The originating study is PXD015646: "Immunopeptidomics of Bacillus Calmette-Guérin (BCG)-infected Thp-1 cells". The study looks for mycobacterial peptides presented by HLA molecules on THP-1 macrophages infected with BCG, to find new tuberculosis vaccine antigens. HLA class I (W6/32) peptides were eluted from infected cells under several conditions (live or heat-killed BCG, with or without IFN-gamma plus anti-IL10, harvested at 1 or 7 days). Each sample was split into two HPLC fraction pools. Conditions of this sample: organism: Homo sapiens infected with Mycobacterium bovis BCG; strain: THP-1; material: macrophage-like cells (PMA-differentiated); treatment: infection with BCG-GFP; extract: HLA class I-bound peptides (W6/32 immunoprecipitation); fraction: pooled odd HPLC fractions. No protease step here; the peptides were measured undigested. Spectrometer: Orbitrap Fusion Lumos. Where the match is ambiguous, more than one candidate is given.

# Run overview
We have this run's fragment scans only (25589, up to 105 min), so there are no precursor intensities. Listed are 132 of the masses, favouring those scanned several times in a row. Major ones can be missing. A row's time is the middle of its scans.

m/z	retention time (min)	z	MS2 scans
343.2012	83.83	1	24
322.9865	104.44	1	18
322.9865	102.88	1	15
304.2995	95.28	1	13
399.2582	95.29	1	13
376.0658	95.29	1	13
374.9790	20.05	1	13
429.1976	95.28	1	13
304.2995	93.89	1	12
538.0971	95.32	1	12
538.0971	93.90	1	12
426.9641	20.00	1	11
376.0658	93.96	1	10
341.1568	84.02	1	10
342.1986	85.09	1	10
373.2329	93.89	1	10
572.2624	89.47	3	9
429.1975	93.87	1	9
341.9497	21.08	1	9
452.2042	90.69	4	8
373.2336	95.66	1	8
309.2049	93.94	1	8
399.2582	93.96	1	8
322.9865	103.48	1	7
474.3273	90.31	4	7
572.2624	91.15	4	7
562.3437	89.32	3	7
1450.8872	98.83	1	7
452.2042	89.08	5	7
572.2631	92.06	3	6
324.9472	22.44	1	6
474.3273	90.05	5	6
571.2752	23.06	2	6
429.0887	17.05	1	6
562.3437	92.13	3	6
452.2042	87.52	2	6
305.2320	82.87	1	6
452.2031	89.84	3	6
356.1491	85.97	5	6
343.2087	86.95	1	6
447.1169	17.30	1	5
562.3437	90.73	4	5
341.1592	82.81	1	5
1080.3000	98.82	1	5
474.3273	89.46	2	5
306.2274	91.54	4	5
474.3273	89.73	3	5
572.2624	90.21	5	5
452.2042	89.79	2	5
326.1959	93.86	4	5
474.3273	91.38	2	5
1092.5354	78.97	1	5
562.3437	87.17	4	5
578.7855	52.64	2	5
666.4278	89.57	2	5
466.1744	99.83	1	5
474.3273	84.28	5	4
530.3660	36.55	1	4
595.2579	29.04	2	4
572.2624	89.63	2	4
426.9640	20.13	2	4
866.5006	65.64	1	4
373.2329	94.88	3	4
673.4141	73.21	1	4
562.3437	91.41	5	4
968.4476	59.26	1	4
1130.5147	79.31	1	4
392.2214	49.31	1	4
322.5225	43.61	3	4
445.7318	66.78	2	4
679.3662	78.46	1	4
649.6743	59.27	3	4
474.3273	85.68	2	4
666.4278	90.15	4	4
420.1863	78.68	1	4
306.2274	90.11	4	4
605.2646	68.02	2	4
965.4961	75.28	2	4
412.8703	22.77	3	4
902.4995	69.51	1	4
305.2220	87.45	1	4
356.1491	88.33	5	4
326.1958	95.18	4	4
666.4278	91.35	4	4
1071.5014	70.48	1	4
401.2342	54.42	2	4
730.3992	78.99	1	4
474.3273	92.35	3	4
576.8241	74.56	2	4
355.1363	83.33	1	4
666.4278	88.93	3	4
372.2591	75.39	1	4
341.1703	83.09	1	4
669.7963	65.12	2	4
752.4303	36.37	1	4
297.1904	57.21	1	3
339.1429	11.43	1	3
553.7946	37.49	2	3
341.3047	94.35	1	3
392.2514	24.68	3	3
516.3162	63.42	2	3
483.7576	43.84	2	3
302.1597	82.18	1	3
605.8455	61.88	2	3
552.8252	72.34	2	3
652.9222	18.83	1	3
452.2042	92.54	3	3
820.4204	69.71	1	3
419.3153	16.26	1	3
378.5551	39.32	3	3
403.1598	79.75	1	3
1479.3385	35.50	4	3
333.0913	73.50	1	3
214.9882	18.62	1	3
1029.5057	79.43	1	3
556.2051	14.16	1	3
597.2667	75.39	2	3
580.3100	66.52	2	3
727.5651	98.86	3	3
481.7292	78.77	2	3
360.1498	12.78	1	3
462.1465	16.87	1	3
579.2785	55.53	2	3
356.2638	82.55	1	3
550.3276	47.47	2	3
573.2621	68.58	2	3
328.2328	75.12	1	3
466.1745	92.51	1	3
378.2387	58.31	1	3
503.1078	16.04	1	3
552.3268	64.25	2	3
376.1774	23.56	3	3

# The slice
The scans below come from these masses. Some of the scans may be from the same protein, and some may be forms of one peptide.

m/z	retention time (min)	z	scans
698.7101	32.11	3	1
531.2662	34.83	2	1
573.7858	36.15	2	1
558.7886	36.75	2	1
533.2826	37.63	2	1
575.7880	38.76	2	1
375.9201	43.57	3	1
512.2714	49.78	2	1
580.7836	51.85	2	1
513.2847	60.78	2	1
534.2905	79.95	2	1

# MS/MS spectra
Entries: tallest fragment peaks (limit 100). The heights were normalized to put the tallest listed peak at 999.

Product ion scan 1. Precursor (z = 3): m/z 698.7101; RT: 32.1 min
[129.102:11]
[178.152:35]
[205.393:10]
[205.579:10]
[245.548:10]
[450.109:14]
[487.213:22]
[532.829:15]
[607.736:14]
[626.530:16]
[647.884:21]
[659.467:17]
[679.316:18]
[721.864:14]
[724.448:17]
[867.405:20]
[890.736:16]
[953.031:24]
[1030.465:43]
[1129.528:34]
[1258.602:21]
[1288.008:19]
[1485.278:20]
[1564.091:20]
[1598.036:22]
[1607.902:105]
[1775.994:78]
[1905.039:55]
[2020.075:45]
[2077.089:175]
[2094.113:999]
Identified fragments: none
ID: unassigned

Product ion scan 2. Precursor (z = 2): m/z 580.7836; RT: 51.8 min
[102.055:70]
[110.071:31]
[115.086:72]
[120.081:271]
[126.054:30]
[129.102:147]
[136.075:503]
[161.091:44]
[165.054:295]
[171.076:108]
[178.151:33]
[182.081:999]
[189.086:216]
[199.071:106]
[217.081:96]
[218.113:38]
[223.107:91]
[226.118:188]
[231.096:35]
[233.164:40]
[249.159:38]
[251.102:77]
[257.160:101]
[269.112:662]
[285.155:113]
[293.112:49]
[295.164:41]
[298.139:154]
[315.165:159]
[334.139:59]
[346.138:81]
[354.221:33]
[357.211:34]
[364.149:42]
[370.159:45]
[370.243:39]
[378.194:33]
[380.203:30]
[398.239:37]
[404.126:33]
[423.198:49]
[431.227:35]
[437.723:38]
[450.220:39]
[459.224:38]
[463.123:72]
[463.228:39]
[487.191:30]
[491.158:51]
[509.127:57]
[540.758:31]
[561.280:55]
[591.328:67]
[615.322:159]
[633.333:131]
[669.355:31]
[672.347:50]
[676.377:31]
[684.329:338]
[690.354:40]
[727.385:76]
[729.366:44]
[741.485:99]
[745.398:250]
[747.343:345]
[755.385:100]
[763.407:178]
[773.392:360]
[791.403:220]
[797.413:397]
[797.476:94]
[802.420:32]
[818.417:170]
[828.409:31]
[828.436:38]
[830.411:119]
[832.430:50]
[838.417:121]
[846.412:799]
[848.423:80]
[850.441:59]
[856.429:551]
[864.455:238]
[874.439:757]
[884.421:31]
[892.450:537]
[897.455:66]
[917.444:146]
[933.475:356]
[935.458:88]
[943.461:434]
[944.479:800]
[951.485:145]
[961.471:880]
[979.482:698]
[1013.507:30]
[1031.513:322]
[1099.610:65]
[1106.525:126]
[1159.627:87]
Identified fragments: 182.081: y(1); 961.471: b(9)-18; 944.479: y(8); 874.439: b(8)-18; 979.482: b(9); 269.112: y(2); 892.450: b(8); 136.075: imm. Y; 797.413: y(7); 773.392: b(7)-18; 684.329: y(6); 1031.513: y(9); 120.081: imm. F; 864.455: a(8); 791.403: b(7); 189.086: a(2); 763.407: a(7); 615.322: b(5)-18; 951.485: a(9); 633.333: b(5); 199.071: b(2)-18; 217.081: b(2); 346.138: b(3)-18; 251.102: y(2)-18; 102.055: a(1); 672.347: b(6)-18; 370.159: y(3); 364.149: b(3); 690.354: b(6); 437.723: b(8)-18^2; 459.224: b(4)-18; 1013.507: y(9)-18
ID: ESFLRGTTSY [high]
Source protein: Short transient receptor potential channel 4-associated protein (TRPC4AP, Q8TEL6, Homo sapiens)

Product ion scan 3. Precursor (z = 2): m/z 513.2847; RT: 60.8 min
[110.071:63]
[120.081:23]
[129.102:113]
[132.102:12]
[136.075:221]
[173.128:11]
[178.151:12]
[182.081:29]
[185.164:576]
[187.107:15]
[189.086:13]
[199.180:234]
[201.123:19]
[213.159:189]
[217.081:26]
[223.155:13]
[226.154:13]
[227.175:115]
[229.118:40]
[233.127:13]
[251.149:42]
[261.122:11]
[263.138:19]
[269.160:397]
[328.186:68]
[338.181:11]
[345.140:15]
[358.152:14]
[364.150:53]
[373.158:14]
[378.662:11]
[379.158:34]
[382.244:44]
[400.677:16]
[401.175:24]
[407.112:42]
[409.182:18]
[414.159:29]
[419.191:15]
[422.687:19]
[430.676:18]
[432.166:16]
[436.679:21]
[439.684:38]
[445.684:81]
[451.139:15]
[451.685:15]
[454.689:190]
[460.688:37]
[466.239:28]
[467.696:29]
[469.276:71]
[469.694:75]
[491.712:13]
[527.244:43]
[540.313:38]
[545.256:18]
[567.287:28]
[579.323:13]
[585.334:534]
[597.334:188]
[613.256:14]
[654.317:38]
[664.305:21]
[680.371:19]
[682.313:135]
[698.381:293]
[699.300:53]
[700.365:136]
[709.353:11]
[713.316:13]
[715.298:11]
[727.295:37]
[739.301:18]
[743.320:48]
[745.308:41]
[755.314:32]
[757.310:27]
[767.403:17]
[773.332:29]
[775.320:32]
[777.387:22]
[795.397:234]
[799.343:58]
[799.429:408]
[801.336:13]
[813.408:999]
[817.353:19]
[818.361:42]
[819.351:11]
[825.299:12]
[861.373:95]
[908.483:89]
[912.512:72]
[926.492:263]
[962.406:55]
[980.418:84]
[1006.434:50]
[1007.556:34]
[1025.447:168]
Identified fragments: 813.408: y(8); 185.164: a(2); 269.160: y(2); 698.381: y(7); 926.492: y(9); 795.397: y(8)-18; 213.159: b(2); 597.334: y(6); 908.483: y(9)-18; 469.276: y(4); 328.186: b(3); 110.071: imm. H; 382.244: y(3); 251.149: y(2)-18; 229.118: LD internal; 540.313: y(5); 217.081: DT internal; 201.123: SI internal; 680.371: y(7)-18; 345.140: DTGA internal; 579.323: y(6)-18; 189.086: DT-28 internal; 132.102: y(1); 338.181: SIH internal; 173.128: SI-28 internal
ID: VLDTGASIHL [high]
Source protein: Exonuclease V (EXO5, Q9H790, Homo sapiens)

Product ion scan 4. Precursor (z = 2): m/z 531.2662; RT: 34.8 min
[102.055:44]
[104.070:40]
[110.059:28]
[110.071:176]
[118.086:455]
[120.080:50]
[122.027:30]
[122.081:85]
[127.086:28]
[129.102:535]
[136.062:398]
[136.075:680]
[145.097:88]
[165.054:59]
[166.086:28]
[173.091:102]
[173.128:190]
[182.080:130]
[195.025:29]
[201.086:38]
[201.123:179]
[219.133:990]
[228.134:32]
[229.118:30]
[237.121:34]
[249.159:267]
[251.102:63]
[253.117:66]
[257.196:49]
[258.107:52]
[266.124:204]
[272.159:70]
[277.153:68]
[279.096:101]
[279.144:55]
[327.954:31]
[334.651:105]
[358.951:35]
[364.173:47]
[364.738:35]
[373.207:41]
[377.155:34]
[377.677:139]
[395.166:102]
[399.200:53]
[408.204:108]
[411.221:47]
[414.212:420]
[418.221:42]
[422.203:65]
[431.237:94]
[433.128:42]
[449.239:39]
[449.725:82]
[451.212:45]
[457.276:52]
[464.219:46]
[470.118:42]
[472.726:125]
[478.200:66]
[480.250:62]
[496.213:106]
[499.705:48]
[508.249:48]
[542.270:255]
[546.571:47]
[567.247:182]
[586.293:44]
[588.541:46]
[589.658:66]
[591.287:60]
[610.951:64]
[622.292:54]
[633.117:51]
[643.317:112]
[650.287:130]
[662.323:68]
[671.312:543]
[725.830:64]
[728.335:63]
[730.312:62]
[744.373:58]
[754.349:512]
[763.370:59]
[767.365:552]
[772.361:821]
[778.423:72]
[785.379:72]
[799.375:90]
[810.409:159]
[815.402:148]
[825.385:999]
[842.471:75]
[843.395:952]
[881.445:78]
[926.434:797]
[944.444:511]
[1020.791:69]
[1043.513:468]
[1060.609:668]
Identified fragments: 825.385: b(7)-18; 219.133: y(2); 843.395: b(7); 772.361: b(6); 926.434: b(8)-18; 136.075: imm. Y; 767.365: y(7)-18; 671.312: b(5); 754.349: b(6)-18; 944.444: b(8); 118.086: y(1); 414.212: b(3); 249.159: a(2); 542.270: b(4); 266.124: HQ internal; 201.123: y(2)-18; 110.071: imm. H; 815.402: a(7); 377.677: b(6)-18^2; 472.726: b(8)^2; 643.317: a(5); 496.213: HQET internal; 395.166: HQE internal; 173.091: TA internal; 145.097: TA-28 internal; 785.379: y(7); 272.159: y(3)-18; 277.153: b(2); 422.203: b(7)^2; 258.107: QE internal; 508.249: IHQE internal; 102.055: imm. E; 373.207: y(4)-18; 377.155: HQE-18 internal
ID: YIHQETATV [high]
Source protein: Exonuclease V (EXO5, Q9H790, Homo sapiens)

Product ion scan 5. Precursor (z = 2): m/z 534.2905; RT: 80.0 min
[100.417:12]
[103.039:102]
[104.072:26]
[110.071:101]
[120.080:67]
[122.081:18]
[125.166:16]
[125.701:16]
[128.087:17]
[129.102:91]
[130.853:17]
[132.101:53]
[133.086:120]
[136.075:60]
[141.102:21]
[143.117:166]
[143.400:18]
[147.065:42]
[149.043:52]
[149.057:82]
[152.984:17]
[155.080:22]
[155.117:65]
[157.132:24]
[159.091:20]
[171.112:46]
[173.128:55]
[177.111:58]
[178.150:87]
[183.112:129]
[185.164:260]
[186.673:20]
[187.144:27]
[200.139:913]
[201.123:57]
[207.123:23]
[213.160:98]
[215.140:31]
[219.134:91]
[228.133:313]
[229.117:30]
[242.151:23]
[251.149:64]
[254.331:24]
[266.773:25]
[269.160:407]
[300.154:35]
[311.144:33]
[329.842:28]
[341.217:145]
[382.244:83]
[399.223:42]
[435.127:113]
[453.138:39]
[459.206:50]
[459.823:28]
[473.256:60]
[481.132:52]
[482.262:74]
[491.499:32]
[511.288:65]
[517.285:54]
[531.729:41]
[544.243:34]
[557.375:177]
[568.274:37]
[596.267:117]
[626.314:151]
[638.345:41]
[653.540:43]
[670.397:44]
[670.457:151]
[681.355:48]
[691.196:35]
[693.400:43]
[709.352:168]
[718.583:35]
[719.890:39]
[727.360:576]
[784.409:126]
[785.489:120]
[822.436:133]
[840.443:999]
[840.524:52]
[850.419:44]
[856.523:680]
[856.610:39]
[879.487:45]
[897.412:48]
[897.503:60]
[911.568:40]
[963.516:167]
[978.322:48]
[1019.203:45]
Identified fragments: 840.443: y(7); 200.139: a(2); 727.360: y(6); 269.160: y(2); 228.133: b(2); 709.352: y(6)-18; 626.314: y(5); 341.217: b(3); 822.436: y(7)-18; 110.071: imm. H; 382.244: y(3); 511.288: y(4); 251.149: y(2)-18; 132.101: y(1); 459.206: LTDE internal; 215.140: LT internal; 187.144: LT-28 internal
ID: NLLTDEIHL [high]
Source protein: Microtubule-actin cross-linking factor 1, isoforms 6/7 (MACF1, O94854, Homo sapiens)

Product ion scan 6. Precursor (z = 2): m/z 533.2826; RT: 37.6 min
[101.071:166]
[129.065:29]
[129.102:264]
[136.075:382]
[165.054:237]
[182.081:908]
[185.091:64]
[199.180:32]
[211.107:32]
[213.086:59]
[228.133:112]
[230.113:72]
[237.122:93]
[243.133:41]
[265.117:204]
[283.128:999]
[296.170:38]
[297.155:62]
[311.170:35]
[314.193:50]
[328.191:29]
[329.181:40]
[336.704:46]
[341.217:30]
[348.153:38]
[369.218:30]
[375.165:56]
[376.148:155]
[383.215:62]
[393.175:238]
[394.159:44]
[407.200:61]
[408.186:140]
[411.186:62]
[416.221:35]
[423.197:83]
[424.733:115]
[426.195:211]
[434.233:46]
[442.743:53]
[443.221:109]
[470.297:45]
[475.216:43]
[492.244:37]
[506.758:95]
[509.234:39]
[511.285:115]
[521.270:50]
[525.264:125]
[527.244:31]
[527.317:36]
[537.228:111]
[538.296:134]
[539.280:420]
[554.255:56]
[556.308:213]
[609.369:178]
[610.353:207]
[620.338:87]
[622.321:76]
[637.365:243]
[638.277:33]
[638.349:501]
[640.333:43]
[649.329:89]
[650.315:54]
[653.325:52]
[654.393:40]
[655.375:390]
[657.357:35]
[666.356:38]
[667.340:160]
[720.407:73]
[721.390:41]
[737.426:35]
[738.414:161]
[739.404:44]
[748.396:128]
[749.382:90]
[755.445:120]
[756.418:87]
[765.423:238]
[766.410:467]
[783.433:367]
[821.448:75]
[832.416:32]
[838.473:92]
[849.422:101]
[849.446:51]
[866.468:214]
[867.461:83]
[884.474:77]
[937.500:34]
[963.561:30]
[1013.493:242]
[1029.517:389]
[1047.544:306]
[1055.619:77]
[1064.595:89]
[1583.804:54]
Identified fragments: 283.128: y(2); 182.081: y(1); 638.349: b(6)-17; 766.410: b(7)-17; 539.280: b(5)-17; 655.375: b(6); 136.075: imm. Y; 783.433: b(7); 637.365: b(6)-18; 393.175: y(3)-18; 765.423: b(7)-18; 866.468: b(8)-18; 556.308: b(5); 426.195: b(4)-17; 265.117: y(2)-18; 101.071: a(1); 538.296: b(5)-18; 228.133: VQ internal; 443.221: b(4); 867.461: b(8)-17; 884.474: b(8); 230.113: QT internal; 297.155: b(3)-17; 383.215: b(7)-18^2; 411.186: y(3); 442.743: b(8)^2; 434.233: b(8)-17^2; 470.297: KEIV internal; 394.159: y(3)-17; 243.133: EI internal; 329.181: VQT internal; 296.170: b(3)-18; 492.244: y(4)-18; 311.170: VQT-18 internal; 937.500: y(8); 341.217: IVQ internal; 328.191: b(6)^2
ID: QGKEIVQTY [high]
Source protein: Centlein (CNTLN, Q9NXG0, Homo sapiens)

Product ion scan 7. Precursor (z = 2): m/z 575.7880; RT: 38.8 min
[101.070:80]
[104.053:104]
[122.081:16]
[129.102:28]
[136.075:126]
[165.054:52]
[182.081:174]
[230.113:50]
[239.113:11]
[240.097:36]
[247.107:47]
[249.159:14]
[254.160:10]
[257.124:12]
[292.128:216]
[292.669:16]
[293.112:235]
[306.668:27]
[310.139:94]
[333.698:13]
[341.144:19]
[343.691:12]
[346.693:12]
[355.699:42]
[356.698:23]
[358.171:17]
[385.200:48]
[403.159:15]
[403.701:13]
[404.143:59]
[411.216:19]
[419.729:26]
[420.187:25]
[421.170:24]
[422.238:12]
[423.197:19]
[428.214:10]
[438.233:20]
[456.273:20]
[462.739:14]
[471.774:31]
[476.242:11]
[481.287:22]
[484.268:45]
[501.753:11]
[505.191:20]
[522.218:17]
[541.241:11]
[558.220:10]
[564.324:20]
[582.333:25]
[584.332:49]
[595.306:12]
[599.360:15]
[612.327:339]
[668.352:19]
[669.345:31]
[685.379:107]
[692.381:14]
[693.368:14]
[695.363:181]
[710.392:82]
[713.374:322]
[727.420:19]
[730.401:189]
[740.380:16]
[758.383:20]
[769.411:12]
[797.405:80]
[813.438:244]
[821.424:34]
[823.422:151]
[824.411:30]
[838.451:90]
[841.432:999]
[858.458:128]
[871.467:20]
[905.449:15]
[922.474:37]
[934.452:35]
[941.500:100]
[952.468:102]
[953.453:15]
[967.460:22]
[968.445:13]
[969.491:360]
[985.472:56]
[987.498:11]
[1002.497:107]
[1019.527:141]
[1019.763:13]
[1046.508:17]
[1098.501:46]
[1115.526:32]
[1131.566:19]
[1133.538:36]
Identified fragments: 841.432: b(7); 969.491: b(8); 612.327: b(5); 713.374: b(6); 813.438: a(7); 293.112: y(2)-17; 292.128: y(2)-18; 695.363: b(6)-18; 182.081: y(1); 823.422: b(7)-18; 1019.527: y(8); 136.075: imm. Y; 685.379: a(6); 1002.497: y(8)-17; 104.053: imm. M; 952.468: b(8)-17; 941.500: a(8); 310.139: y(2); 710.392: PRVQTQ internal; 101.070: imm. Q; 230.113: QT internal; 584.332: a(5); 385.200: b(3); 484.268: b(4); 922.474: y(7); 824.411: b(7)-17; 306.668: b(5)^2; 582.333: PRVQT internal; 420.187: y(3)-18; 421.170: y(3)-17; 481.287: PRVQ internal; 456.273: a(4); 522.218: y(4)-17; 358.171: QTQ internal; 905.449: y(7)-17; 595.306: b(5)-17; 257.124: QQ internal; 476.242: b(8)-18^2; 501.753: y(8)-17^2; 254.160: PR internal
ID: MPRVQTQQY [high]
Source protein: Protein transport protein Sec31A (SEC31A, O94979, Homo sapiens)

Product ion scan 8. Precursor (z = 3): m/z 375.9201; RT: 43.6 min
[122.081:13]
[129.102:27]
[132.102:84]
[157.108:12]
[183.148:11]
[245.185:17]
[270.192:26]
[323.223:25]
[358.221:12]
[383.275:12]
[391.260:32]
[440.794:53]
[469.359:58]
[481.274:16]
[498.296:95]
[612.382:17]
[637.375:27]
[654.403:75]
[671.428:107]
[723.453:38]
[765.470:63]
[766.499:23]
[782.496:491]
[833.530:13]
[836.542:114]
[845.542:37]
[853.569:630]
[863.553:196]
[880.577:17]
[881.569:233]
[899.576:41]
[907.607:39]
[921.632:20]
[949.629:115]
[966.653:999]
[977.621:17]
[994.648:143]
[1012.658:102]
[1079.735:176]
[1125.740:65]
Identified fragments: 966.653: a(8); 853.569: a(7); 782.496: b(6); 881.569: b(7); 863.553: b(7)-18; 994.648: b(8); 132.102: y(1); 654.403: b(5); 1125.740: p; 765.470: b(6)-17; 637.375: b(5)-17; 270.192: b(2); 245.185: y(2); 977.621: b(8)-17; 481.274: b(4)-17; 383.275: b(3)
ID: RLLDRKVLL [high]
Source protein: Golgi phosphoprotein 3-like (GOLPH3L, Q9H4A5, Homo sapiens)

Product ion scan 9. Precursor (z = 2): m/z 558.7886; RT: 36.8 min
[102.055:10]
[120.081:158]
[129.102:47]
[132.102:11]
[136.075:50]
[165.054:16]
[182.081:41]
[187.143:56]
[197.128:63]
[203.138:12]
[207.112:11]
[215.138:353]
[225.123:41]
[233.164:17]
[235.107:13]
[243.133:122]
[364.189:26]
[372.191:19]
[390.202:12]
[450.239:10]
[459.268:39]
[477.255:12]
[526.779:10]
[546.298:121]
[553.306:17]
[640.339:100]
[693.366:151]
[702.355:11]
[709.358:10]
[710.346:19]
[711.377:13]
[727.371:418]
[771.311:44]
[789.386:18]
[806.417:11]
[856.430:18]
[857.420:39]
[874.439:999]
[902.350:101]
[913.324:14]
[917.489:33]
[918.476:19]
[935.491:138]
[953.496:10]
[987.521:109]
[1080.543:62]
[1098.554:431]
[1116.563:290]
Identified fragments: 874.439: y(7); 727.371: y(6); 215.138: a(2); 1116.563: p; 120.081: imm. F; 935.491: b(8); 243.133: b(2); 987.521: y(8); 640.339: y(5); 136.075: imm. Y; 225.123: b(2)-18; 182.081: y(1); 459.268: SRSK internal; 857.420: y(7)-17; 917.489: b(8)-18; 364.189: y(6)^2; 372.191: b(3)-18; 710.346: y(6)-17; 789.386: b(7)-18; 856.430: y(7)-18; 553.306: y(4); 235.107: FS internal; 390.202: b(3); 702.355: b(6)-18; 207.112: FS-28 internal; 709.358: y(6)-18; 102.055: a(1)
ID: ELFSSRSKY [high]
Source protein: Methionine-R-sulfoxide reductase B1 (MSRB1, Q9NZV6, Homo sapiens)

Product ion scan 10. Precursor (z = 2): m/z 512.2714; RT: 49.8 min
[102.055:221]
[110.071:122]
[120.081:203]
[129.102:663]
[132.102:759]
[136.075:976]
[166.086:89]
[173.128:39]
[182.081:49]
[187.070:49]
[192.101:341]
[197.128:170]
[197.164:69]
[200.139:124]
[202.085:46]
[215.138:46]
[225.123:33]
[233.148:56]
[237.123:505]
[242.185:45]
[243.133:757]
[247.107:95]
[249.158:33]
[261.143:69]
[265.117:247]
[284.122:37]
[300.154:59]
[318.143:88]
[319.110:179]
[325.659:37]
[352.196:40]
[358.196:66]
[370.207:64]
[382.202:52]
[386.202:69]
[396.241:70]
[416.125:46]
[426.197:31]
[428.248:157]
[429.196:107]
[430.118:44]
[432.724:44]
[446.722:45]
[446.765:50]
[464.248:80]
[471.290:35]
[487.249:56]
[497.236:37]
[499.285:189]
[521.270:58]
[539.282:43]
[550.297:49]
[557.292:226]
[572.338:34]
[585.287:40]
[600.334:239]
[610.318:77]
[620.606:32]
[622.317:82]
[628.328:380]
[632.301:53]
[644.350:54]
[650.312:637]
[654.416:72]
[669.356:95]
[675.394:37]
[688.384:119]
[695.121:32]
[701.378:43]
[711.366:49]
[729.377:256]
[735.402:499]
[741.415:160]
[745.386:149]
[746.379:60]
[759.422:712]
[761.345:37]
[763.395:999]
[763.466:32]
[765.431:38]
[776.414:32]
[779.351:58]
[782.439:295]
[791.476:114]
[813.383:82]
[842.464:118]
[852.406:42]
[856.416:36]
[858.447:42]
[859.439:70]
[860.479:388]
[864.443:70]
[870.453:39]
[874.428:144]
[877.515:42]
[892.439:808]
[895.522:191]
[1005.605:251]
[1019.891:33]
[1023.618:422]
Identified fragments: 763.395: b(7); 136.075: imm. Y; 892.439: b(8); 132.102: y(1); 243.133: y(2)-18; 759.422: y(7); 650.312: b(6); 237.123: a(2); 735.402: a(7); 265.117: b(2); 102.055: imm. E; 741.415: y(7)-18; 428.248: KGEL internal; 745.386: b(7)-18; 874.428: b(8)-18; 200.139: AK internal; 688.384: y(6); 842.464: y(8)-18; 429.196: GELE internal; 247.107: b(2)-18; 318.143: b(3)-18; 622.317: a(6); 464.248: b(4); 864.443: a(8); 386.202: AKGE internal; 261.143: y(2); 300.154: GEL internal; 521.270: b(5); 632.301: b(6)-18; 382.202: b(7)^2; 187.070: GE internal; 446.722: b(8)^2; 325.659: b(6)^2
ID: YTAKGELEL [high]
Source protein: Exonuclease V (EXO5, Q9H790, Homo sapiens)
Probably co-isolated: KLLGELHTL, charge 2, m/z 512.31; its peaks: 233.148: y(2); 242.185: b(2); 370.207: y(3); 654.416: b(6); 669.356: y(6); 782.439: y(7); 791.476: b(7); 895.522: y(8)

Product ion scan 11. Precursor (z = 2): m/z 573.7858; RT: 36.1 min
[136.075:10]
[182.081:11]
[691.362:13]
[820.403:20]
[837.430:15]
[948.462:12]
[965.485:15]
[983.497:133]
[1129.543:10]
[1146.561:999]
Identified fragments: 1146.561: p; 820.403: b(7)-17; 837.430: b(7); 965.485: b(8); 691.362: b(6)-17; 948.462: b(8)-17; 182.081: y(1); 136.075: imm. Y
ID: (-17.03)-QGNRLREQY [fairly high]
Source protein: TP53-binding protein 1 (TP53BP1, Q12888, Homo sapiens)

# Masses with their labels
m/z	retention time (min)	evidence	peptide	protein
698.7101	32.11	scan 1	unassigned	-
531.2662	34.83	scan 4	YIHQETATV	EXO5
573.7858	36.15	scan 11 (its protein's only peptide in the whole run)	(-17.03)-QGNRLREQY	TP53BP1 (rests on one peptide)
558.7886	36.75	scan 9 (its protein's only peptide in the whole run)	ELFSSRSKY	MSRB1 (rests on one peptide)
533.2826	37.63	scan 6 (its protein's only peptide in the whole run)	QGKEIVQTY	CNTLN (rests on one peptide)
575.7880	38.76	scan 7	MPRVQTQQY	SEC31A
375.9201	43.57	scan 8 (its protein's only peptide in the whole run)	RLLDRKVLL	GOLPH3L (rests on one peptide)
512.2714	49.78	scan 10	YTAKGELEL	EXO5
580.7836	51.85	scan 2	ESFLRGTTSY	TRPC4AP
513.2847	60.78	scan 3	VLDTGASIHL	EXO5
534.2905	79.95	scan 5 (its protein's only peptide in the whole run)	NLLTDEIHL	MACF1 (rests on one peptide)

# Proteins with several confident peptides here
- Scans 3, 4 and 10: 3 peptides of Exonuclease V (EXO5, Q9H790, Homo sapiens). These scans cover residues 113-122, 186-194 and 294-302 of its 373 residues.